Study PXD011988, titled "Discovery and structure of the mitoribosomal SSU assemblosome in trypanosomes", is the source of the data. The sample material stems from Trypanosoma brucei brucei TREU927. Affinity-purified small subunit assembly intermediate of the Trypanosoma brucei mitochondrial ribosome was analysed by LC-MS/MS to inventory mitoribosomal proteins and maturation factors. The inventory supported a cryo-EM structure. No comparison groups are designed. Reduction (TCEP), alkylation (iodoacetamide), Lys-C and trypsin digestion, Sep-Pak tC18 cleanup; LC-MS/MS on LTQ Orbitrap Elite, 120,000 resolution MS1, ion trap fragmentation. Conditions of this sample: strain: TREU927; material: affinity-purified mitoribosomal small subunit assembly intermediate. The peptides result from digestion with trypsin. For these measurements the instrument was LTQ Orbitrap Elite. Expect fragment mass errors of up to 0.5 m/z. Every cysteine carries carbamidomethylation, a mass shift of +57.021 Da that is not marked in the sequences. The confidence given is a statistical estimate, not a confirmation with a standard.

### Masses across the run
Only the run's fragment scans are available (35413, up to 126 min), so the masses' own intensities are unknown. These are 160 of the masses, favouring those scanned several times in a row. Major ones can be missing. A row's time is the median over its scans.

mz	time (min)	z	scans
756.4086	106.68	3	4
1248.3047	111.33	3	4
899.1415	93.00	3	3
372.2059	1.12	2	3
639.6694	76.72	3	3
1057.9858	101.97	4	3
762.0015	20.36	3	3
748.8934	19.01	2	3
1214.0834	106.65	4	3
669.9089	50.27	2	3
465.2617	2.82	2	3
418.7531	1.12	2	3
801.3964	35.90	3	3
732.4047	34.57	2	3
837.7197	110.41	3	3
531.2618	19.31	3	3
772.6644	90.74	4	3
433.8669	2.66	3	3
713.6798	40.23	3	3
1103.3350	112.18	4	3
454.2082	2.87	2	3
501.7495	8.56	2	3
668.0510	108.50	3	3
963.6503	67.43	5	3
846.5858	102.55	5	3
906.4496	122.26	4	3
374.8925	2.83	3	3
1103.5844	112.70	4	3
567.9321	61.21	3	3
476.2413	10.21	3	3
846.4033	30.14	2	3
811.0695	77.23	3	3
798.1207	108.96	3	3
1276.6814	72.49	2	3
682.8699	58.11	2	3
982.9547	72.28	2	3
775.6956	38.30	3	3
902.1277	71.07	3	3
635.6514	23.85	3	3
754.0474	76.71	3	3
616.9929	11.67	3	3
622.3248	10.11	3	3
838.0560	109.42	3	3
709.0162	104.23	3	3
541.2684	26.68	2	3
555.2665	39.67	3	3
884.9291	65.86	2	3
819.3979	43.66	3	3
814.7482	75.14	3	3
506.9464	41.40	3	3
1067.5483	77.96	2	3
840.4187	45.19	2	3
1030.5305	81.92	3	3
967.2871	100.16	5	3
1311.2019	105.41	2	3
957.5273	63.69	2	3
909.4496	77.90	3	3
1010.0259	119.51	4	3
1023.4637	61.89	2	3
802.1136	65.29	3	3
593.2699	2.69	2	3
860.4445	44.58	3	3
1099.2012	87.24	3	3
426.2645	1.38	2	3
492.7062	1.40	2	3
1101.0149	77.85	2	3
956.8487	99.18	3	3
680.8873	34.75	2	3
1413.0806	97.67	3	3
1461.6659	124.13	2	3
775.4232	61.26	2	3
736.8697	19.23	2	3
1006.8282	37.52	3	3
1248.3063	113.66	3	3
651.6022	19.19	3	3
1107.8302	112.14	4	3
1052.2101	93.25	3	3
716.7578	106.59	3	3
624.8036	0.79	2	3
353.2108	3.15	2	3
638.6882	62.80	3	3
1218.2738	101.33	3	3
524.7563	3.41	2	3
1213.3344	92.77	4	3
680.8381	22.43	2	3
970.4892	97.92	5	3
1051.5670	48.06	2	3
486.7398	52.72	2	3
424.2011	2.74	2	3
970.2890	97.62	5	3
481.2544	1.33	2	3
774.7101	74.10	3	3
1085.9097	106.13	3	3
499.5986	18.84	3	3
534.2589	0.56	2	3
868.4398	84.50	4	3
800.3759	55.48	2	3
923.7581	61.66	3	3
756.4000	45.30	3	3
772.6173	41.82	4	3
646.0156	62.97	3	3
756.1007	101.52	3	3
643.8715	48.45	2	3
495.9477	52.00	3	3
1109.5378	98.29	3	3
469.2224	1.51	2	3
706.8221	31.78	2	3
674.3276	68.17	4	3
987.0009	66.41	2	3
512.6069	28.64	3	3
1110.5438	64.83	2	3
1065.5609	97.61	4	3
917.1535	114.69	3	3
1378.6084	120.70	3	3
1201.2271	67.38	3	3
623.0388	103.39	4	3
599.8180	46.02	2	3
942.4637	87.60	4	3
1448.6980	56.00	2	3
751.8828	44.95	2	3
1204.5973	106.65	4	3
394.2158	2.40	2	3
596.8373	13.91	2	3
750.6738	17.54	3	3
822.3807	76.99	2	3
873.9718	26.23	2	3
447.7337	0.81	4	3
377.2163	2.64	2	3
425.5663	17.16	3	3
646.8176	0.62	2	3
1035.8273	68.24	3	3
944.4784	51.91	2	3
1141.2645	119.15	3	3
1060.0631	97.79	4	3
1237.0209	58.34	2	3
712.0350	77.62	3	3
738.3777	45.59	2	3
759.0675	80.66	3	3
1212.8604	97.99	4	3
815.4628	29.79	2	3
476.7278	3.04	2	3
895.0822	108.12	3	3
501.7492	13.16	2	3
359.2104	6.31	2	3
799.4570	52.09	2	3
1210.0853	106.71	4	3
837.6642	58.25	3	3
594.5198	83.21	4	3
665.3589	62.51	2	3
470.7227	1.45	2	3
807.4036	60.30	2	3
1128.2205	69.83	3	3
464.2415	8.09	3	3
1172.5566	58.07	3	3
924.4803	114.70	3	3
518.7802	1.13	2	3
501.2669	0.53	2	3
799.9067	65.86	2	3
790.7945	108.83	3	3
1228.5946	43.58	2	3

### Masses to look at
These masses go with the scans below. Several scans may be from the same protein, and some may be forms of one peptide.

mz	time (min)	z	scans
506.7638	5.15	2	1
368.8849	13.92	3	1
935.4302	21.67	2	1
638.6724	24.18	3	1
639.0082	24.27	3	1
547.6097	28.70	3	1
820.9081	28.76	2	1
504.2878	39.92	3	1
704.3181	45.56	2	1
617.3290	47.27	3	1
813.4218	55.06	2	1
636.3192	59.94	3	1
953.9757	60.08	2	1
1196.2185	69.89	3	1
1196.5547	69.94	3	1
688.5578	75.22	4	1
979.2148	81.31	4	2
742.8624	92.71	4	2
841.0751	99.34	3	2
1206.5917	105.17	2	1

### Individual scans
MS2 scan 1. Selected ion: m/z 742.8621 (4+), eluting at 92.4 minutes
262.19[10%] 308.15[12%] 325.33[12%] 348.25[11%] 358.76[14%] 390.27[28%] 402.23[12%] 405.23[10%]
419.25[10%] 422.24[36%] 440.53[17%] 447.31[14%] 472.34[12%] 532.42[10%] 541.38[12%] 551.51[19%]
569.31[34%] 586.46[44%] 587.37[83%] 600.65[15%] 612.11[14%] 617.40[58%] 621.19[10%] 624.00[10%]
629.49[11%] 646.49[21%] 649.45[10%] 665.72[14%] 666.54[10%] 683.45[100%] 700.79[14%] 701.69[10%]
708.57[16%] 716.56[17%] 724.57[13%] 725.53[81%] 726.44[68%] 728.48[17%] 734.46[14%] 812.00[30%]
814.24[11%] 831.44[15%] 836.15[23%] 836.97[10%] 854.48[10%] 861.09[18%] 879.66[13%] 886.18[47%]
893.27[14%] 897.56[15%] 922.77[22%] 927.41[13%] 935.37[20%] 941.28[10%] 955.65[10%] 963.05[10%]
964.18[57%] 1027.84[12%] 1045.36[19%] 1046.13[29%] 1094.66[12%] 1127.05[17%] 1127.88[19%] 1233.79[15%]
Best match: none found

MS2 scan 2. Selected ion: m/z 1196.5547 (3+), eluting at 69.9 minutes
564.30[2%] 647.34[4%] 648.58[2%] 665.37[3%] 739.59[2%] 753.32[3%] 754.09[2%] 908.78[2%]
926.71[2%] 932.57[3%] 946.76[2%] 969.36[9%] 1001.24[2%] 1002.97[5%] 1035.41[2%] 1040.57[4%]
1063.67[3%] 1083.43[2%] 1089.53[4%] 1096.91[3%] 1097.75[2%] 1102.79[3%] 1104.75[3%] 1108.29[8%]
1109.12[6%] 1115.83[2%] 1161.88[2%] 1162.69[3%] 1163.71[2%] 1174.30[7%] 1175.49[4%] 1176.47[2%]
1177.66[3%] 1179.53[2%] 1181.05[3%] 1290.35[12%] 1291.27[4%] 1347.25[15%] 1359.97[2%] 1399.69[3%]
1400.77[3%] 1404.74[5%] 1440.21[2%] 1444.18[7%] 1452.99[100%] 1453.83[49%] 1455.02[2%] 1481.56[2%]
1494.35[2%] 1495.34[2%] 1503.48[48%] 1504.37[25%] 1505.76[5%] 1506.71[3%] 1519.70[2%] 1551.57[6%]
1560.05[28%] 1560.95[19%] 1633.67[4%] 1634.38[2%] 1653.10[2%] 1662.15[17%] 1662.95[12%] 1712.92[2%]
Best match: TYGFLTPDLWAETEVSRDPTDEHSEFLSMGR at M+1, 0.90
Assigned peaks: y25++ 1452.99 | y26++ 1503.48 | y27++ 1560.05 | y29++ 1662.15 | y22++ 1290.35 | y29+++ 1108.29 | y13 1505.76 | b6-H2O 665.37 | y13 iso1 1506.71 | y19++ 1096.91 | y9 1063.67 | y13++ 753.32 | y16++ 932.57 | b5-H2O 564.30

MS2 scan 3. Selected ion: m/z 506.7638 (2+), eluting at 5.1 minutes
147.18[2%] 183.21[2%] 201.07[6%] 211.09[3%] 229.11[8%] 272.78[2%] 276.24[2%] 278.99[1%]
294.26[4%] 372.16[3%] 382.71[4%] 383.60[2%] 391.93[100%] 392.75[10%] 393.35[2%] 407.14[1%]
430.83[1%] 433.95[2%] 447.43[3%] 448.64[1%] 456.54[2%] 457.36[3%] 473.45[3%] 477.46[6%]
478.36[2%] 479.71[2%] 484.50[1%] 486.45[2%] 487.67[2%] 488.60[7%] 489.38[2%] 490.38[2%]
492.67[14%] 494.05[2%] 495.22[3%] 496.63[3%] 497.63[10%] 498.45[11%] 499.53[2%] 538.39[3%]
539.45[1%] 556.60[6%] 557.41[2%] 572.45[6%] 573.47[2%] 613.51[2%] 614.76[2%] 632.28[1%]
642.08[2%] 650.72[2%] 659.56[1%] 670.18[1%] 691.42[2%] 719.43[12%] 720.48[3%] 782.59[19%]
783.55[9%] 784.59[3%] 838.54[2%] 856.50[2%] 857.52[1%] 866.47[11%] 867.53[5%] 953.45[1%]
Best match: RPSQSYFK, 0.65; or something else, 0.35
Assigned peaks: b6 719.43 | b7 866.47 | prec-H2O++ 497.63 | b7 iso1 867.53 | y2 294.26 | b6 iso1 720.48 | b5-H2O 538.39 | y3 457.36 | y4++ 272.78 | y7 856.50 | y7 iso1 857.52

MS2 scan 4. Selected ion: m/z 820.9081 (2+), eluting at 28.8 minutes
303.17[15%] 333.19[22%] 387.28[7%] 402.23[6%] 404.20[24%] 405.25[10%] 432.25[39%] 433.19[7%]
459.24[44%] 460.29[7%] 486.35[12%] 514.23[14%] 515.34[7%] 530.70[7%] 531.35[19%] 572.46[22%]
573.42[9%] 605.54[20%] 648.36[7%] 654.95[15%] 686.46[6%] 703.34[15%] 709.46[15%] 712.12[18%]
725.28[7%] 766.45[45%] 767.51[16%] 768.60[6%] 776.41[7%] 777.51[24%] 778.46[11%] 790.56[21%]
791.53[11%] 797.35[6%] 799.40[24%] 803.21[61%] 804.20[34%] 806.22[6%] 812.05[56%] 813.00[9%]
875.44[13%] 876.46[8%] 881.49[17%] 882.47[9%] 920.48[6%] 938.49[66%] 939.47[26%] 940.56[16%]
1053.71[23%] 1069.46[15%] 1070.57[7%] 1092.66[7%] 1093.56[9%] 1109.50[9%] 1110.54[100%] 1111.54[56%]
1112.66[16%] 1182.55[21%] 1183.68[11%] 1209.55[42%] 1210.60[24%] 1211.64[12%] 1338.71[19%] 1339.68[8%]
Best match: AFNVVGDGN[+0.9840]GHIGVGAR, 0.99
Assigned peaks: y12 1110.54 | y10 938.49 | y12 iso1 1111.54 | prec-H2O++ 812.05 | y8 766.45 | y5 459.24 | y13 1209.55 | b4 432.25 | y10 iso1 939.47 | y13 iso1 1210.60 | a4 404.20 | y6 572.46 | b3 333.19 | b12 1182.55 | y13++ 605.54 | b14 1338.71 | b5 531.35 | y15++ 712.12 | y9 881.49 | y8 iso1 767.51 | y7 709.46 | y14++ 654.95 | b11 1069.46 | b7 703.34 | y3 303.17 | b5-NH3 514.23 | b9 875.44 | b12 iso1 1183.68 | y6 iso1 573.42 | y9 iso1 882.47 | y12-NH3 1093.56 | b9 iso1 876.46 | b14 iso1 1339.68 | y16-H2O++ 776.41 | b4 iso1 433.19 | y5 iso1 460.29 | b11 iso1 1070.57 | y12-H2O 1092.66 | b7-NH3 686.46 | y4 402.23 | y10-H2O 920.48

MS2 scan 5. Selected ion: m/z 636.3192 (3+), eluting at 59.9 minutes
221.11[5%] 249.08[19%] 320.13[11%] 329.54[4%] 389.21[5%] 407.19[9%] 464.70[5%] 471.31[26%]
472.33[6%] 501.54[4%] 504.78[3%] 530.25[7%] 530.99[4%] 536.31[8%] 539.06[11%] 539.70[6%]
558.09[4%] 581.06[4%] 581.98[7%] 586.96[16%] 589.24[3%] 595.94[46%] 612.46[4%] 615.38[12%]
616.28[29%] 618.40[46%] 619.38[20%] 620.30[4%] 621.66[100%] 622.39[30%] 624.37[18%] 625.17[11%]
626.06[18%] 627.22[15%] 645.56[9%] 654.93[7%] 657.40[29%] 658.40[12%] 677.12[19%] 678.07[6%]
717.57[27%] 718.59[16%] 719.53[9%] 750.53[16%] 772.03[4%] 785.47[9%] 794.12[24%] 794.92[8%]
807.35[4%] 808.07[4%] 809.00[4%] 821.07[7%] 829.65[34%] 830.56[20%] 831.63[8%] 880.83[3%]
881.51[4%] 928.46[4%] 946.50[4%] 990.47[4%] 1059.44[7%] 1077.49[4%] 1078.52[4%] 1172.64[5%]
Best match: EGDLRDEMMLVFPVQK, 0.90
Assigned peaks: y5 618.40 | b10++ 595.94 | y6 717.57 | y4 471.31 | y5 iso1 619.38 | b10-H2O++ 586.96 | y6 iso1 718.59 | b11++ 645.56 | b9-H2O 1059.44 | y4 iso1 472.33 | b10-H2O 1172.64 | b9 1077.49 | b8-H2O 928.46 | b9 iso1 1078.52 | b8 946.50

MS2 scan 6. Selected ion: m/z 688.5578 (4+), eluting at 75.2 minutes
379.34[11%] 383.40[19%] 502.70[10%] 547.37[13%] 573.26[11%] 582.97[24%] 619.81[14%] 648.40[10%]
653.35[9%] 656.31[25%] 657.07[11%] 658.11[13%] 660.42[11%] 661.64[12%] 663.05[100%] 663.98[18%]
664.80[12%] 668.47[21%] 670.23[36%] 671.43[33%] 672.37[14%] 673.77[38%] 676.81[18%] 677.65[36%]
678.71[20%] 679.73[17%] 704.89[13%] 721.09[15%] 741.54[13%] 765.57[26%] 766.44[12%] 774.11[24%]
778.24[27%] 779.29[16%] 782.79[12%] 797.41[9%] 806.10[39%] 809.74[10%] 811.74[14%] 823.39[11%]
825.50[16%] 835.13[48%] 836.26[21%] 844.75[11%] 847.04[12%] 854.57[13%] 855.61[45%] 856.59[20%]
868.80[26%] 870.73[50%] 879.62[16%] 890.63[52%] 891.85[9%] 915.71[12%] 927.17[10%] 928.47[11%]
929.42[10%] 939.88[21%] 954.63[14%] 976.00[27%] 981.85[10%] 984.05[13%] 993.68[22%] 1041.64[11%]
Best match: no peptide assigned

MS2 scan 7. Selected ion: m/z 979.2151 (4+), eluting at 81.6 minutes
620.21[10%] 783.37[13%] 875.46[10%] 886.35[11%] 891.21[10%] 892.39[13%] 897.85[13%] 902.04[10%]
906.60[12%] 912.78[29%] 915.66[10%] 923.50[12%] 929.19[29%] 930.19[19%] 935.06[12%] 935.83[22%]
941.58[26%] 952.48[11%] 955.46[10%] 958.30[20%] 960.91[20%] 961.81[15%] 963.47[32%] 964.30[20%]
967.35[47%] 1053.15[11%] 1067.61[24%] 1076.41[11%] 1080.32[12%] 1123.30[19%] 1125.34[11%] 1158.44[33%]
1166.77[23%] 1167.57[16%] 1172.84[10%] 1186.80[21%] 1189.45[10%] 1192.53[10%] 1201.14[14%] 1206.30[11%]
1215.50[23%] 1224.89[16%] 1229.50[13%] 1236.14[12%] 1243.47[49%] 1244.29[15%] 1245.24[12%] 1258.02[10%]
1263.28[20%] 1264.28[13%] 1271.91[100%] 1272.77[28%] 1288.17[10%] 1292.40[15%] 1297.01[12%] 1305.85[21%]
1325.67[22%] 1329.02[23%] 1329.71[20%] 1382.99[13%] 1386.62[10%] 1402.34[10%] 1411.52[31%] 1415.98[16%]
Best match: none found

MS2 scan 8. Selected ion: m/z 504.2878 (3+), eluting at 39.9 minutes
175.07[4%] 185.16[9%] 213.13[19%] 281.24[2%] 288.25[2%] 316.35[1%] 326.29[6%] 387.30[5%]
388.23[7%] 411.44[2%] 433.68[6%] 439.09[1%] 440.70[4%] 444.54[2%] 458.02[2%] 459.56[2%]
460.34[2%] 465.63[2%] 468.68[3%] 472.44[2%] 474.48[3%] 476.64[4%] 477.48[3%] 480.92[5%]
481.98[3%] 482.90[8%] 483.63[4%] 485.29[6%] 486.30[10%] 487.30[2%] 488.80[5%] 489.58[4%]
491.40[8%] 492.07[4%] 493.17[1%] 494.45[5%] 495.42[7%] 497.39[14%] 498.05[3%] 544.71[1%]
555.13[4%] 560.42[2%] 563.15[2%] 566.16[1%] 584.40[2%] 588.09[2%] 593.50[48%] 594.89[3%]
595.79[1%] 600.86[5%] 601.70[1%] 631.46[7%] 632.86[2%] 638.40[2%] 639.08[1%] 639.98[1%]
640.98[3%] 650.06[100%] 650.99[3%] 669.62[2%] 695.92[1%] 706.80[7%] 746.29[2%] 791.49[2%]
Best match: VLLPKDDVEDVLR, 0.99
Assigned peaks: y11++ 650.06 | y10++ 593.50 | b2 213.13 | a2 185.16 | y5 631.46 | b3 326.29 | y3 387.30 | y8++ 480.92 | y1 175.07 | y2 288.25

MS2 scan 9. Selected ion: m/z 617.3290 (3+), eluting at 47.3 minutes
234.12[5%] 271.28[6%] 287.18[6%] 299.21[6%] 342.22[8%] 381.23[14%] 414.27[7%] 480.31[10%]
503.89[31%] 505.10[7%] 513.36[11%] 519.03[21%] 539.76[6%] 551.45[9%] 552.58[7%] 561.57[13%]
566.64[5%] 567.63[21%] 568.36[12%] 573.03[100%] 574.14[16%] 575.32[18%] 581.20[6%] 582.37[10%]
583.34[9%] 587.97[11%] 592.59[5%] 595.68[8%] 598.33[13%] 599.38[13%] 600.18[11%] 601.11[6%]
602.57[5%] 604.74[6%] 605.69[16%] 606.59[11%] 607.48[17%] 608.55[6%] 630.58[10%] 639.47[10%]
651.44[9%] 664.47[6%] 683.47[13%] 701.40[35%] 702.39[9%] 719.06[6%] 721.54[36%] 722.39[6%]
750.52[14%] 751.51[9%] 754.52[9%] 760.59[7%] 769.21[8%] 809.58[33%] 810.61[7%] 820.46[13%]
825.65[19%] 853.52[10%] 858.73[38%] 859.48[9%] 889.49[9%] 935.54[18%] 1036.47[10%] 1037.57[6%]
Best match: SIFPKSIAASLECAVEK, 0.40; or something else, 0.60
Assigned peaks: y9++ 503.89 | y15++ 825.65 | y8 935.54 | y12++ 639.47 | y11++ 595.68 | b5++ 287.18

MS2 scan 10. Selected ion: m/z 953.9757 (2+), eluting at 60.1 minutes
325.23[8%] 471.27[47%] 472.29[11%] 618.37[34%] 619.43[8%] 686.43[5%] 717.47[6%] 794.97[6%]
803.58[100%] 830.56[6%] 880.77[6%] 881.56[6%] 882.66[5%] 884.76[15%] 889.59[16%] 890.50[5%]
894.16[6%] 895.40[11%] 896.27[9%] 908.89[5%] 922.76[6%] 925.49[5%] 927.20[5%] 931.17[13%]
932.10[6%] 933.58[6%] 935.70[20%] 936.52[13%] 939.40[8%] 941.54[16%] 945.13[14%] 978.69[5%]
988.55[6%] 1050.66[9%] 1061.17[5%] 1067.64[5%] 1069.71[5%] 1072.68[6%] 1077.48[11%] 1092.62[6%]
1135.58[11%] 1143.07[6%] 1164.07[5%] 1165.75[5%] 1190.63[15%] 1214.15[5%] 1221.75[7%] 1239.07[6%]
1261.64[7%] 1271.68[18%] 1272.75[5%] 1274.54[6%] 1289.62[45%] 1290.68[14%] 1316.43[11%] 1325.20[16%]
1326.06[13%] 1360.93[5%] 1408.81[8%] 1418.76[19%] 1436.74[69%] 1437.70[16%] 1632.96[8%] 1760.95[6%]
Same neutral mass as scan 5, in a different charge state and at about the same time. The peaks in common include scan 5's b9, y4, y5 and y6.
Best match: EGDLRDEMMLVFPVQK, 0.99
Assigned peaks: y13++ 803.58 | b12 1436.74 | y4 471.27 | b11 1289.62 | y5 618.37 | b12-H2O 1418.76 | b11-H2O 1271.68 | b12 iso1 1437.70 | y15++ 889.59 | b10 1190.63 | prec-H2O++ 945.13 | b11 iso1 1290.68 | b9 1077.48 | y4 iso1 472.29 | b14 1632.96 | y5 iso1 619.43 | y10 1221.75 | a11 1261.64 | y6 717.47 | y7 830.56 | y9 1092.62 | b6 686.43 | b11-H2O iso1 1272.75

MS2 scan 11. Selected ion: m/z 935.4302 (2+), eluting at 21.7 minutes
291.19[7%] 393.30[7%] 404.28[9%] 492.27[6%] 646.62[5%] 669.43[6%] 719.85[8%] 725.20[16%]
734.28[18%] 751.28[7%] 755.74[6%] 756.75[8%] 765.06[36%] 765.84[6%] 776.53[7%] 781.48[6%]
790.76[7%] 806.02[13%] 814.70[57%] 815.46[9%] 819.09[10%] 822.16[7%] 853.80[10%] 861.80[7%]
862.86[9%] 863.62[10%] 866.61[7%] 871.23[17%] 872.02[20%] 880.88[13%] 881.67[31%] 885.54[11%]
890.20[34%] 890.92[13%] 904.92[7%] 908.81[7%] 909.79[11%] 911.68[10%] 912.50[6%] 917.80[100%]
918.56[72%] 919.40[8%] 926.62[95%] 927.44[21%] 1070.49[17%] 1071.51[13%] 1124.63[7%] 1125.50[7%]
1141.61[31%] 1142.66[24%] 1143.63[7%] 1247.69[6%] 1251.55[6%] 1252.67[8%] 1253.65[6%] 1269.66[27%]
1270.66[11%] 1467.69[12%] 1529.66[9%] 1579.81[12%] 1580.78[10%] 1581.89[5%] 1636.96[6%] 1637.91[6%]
Best match: none found

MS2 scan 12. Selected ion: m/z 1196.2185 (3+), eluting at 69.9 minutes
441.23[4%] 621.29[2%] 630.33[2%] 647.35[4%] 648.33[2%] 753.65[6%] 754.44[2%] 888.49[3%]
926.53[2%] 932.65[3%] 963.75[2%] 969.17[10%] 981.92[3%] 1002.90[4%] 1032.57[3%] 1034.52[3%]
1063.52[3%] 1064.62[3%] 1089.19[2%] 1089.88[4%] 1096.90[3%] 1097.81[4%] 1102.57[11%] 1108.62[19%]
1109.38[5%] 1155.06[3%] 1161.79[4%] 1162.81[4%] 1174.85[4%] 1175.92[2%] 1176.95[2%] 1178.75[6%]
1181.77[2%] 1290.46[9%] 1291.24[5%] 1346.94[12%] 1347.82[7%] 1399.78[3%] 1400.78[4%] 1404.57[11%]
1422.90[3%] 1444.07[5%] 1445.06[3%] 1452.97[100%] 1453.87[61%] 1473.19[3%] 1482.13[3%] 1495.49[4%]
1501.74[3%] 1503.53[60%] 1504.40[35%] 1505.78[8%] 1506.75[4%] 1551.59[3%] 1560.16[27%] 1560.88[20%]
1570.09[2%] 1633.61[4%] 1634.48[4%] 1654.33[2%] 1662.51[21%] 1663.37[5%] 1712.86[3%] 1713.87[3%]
Best match: TYGFLTPDLWAETEVSRDPTDEHSEFLSMGR, 0.98
Assigned peaks: y25++ 1452.97 | y26++ 1503.53 | y27++ or b27-H2O++ 1560.16 | y29+++ 1108.62 | y23++ 1346.94 | y29-H2O+++ or y29-NH3+++ 1102.57 | y24++ 1404.57 | y25+++ 969.17 | y22++ or y11-NH3 1290.46 | y13 1505.78 | y20++ 1161.79 | y13 iso1 1506.75 | y16++ 932.65 | y19++ 1096.90 | y9 1063.52 | y17++ 981.92 | y8 926.53

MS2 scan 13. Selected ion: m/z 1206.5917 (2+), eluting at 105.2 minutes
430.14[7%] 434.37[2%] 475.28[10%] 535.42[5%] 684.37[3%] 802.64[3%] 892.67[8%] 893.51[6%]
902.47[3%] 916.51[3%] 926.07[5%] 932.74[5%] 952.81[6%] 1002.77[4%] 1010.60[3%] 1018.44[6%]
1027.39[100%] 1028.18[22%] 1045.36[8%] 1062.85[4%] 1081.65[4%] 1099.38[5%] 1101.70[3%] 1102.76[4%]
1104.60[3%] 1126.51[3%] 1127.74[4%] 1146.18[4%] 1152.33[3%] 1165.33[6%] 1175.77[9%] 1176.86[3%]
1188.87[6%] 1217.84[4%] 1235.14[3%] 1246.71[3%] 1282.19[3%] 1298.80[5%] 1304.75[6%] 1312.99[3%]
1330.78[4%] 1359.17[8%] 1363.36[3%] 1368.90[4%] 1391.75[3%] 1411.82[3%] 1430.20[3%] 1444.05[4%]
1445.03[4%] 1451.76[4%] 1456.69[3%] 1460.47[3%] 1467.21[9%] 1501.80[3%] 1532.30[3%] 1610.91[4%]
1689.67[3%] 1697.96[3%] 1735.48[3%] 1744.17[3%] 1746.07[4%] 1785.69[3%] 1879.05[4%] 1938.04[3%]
Best match: SEAAPPDNWLNDVAEDIVAAVSK at M+1, 0.75; or something else, 0.25
Assigned peaks: y19++ 1027.39 | y5 475.28 | b6-H2O 535.42 | b10 1081.65 | y14 1444.05 | y20++ 1062.85 | y14 iso1 1445.03 | y10 1002.77 | y13 1330.78 | y16 1744.17 | y11 1101.70 | y18-H2O 1938.04 | y8 802.64 | b13-H2O 1391.75

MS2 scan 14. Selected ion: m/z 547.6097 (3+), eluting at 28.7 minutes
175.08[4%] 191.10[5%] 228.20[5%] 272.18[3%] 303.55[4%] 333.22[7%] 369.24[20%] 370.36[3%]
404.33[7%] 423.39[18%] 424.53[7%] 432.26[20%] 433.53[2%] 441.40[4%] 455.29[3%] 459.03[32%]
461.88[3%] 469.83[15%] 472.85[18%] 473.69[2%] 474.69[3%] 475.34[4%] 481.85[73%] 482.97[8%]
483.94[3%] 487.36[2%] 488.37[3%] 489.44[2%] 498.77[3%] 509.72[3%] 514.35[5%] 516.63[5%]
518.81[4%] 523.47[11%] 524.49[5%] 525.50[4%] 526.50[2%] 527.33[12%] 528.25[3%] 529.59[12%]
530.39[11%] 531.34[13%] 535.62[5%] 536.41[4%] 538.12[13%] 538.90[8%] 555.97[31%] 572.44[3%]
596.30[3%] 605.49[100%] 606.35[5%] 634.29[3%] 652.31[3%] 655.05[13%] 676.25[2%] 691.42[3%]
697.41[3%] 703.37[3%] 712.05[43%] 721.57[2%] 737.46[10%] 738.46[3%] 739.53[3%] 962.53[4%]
Same neutral mass as scan 4, in a different charge state and at about the same time. Recurring here: scan 4's b4, b5, b7, y5, y6, y13++, y14++ and y15++.
Best match: AFNVVGDGN[+0.9840]GHIGVGAR, 0.95
Assigned peaks: y13++ 605.49 | y15++ 712.05 | y5 459.03 | y12++ 555.97 | b4 432.26 | y10++ 469.83 | b5 531.34 | y14++ 655.05 | y11++ 527.33 | b3 333.22 | a2 191.10 | y2-H2O 228.20 | y1 175.08 | b7 703.37 | y6 572.44

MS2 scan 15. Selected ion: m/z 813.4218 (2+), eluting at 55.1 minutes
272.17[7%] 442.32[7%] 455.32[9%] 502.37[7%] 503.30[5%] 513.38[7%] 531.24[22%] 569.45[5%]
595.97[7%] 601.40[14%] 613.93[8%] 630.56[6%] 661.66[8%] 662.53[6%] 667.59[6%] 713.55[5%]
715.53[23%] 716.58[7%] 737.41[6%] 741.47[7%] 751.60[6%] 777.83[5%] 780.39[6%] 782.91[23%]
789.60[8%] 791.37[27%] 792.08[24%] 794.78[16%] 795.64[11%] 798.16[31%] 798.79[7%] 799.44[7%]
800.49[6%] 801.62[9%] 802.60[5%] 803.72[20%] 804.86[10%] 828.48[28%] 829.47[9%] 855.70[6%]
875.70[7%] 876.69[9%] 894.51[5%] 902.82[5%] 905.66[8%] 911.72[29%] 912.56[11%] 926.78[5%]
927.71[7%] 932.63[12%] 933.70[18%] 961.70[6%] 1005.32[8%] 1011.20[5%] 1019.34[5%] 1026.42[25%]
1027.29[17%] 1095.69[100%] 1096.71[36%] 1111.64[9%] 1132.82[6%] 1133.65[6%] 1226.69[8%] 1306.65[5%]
Best match: unidentified

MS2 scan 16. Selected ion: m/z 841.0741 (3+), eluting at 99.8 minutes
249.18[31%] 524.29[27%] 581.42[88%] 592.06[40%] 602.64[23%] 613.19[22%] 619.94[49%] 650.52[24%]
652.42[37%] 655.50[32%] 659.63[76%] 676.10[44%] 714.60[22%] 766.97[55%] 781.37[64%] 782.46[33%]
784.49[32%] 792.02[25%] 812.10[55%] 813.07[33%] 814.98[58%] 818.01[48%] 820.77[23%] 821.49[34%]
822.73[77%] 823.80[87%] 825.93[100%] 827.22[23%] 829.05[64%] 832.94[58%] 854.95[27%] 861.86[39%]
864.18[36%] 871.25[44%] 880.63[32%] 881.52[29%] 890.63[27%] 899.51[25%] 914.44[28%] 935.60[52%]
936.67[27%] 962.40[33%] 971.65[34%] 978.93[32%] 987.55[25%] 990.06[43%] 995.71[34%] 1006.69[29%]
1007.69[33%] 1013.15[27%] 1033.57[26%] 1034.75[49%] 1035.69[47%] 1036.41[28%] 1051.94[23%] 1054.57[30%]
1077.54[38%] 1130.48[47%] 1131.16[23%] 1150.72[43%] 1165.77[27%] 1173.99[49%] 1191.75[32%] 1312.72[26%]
Best match: no confident match

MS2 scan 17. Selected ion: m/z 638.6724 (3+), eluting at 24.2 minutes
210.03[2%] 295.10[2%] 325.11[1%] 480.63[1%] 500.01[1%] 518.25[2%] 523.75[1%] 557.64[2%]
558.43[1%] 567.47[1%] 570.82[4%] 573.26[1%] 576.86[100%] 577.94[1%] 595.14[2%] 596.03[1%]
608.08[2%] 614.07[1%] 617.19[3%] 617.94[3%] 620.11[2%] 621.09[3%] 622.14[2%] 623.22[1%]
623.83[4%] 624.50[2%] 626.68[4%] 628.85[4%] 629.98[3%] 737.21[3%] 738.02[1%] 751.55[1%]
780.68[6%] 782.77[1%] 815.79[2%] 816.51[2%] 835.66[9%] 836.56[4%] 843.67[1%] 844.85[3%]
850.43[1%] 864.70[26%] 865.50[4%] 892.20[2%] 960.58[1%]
Best match: GEPASHLVYTEIVTNKR, 0.90
Assigned peaks: y15+++ 576.86 | y15++ 864.70 | y13++ 780.68 | y5 617.19 | y12++ 737.21 | y4 518.25 | y8 960.58

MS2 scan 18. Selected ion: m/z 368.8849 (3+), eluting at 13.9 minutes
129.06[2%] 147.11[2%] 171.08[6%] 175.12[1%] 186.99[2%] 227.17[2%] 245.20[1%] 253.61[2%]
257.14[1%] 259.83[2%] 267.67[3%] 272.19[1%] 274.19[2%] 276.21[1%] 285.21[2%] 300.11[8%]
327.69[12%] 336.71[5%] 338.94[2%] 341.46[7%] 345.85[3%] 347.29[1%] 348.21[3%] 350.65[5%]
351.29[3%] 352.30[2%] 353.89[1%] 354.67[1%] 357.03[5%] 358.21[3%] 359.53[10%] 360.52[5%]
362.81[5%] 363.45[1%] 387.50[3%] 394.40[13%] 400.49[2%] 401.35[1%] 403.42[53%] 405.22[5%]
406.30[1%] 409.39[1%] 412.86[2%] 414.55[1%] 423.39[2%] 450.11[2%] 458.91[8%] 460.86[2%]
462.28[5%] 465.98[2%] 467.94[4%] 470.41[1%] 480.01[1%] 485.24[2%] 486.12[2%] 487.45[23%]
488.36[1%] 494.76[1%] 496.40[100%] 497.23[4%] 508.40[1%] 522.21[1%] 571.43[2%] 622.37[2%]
Best match: IGEPHTIPIK, 0.99
Assigned peaks: y9++ 496.40 | y7++ 403.42 | y9-H2O++ 487.45 | y7-H2O++ 394.40 | b3 300.11 | y8-H2O++ 458.91 | b2 171.08 | y8++ 467.94 | b5++ 267.67 | y5 571.43

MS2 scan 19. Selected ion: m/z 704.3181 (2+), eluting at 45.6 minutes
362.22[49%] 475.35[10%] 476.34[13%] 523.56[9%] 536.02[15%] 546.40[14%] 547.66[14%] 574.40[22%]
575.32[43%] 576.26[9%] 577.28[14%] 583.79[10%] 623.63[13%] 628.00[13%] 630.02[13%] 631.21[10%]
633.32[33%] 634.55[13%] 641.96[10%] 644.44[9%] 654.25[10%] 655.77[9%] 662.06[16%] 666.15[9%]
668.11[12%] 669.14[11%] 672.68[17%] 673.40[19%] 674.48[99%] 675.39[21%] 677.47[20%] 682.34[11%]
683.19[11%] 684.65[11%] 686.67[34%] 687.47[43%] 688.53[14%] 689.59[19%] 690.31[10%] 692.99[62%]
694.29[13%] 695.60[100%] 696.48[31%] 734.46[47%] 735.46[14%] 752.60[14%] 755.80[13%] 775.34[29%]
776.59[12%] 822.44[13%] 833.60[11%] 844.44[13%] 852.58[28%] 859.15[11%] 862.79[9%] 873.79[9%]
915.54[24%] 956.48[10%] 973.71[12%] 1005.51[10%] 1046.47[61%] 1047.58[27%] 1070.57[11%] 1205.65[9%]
Best match: SDASAANGGKDCVR, 0.90
Assigned peaks: prec-H2O++ 695.60 | b8 674.48 | y6 734.46 | b8 iso1 675.39 | y5 677.47 | y6 iso1 735.46 | a6 475.35 | b11-H2O 956.48 | y12 1205.65

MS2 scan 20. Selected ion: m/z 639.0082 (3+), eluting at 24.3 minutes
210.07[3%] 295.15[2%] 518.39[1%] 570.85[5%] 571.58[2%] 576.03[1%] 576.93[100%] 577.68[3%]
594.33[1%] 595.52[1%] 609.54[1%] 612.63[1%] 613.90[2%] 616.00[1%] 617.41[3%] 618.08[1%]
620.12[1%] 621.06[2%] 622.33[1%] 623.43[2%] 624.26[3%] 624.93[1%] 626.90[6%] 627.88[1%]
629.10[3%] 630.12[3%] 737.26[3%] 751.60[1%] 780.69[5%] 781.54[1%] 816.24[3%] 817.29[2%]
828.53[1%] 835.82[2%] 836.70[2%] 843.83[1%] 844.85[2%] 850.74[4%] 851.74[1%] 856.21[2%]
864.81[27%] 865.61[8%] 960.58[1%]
Best match: GEPASHLVYTEIVTNKR at M+1, 0.90
Assigned peaks: y15+++ 576.93 | y15++ 864.81 | y13++ 780.69 | y12++ 737.26 | y14++ 816.24 | y5 617.41

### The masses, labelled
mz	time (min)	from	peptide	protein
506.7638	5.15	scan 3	RPSQSYFK (uncertain)	Tb07.26A24.320, if the peptide is right
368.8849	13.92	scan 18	IGEPHTIPIK	Small ribosomal subunit protein uS5 (Q388D3)
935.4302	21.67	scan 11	not assigned	-
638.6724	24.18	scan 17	GEPASHLVYTEIVTNKR	Tb07.26A24.320
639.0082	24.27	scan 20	GEPASHLVYTEIVTNKR at M+1	Tb07.26A24.320
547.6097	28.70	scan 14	AFNVVGDGN[+0.9840]GHIGVGAR	Small ribosomal subunit protein uS5 (Q388D3)
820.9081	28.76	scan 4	AFNVVGDGN[+0.9840]GHIGVGAR	Small ribosomal subunit protein uS5 (Q388D3)
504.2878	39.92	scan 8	VLLPKDDVEDVLR	Tb07.26A24.320
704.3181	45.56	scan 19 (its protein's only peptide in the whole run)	SDASAANGGKDCVR	Uncharacterized protein (Q38FT5) (rests on one peptide)
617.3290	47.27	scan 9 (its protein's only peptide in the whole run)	SIFPKSIAASLECAVEK (only a guess)	Uncharacterized protein (Q386Q2), if the peptide is right (rests on one peptide)
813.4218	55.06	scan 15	not assigned	-
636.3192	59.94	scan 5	EGDLRDEMMLVFPVQK	Small ribosomal subunit protein uS5 (Q388D3)
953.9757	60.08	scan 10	EGDLRDEMMLVFPVQK	Small ribosomal subunit protein uS5 (Q388D3)
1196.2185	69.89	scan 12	TYGFLTPDLWAETEVSRDPTDEHSEFLSMGR	Small ribosomal subunit protein uS5 (Q388D3)
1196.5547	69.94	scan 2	TYGFLTPDLWAETEVSRDPTDEHSEFLSMGR at M+1	Small ribosomal subunit protein uS5 (Q388D3)
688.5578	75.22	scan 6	not assigned	-
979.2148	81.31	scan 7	not assigned	-
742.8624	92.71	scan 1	not assigned	-
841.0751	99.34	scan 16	not assigned	-
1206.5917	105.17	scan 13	SEAAPPDNWLNDVAEDIVAAVSK at M+1 (uncertain)	Tb07.26A24.320, if the peptide is right

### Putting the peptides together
- Scans 2, 4, 5, 10, 12, 14 and 18: 4 peptides of Small ribosomal subunit protein uS5 (Tb10.61.1960, Q388D3). These scans cover residues 83-98, 110-126, 158-167 and 231-261 of its 266 residues.
- Scans 8, 17 and 20: 2 peptides of HD domain-containing protein (Tb07.26A24.320, Q57X97). These scans cover residues 142-154 and 158-174 of its 458 residues. Scans 3 and 13 may belong here too.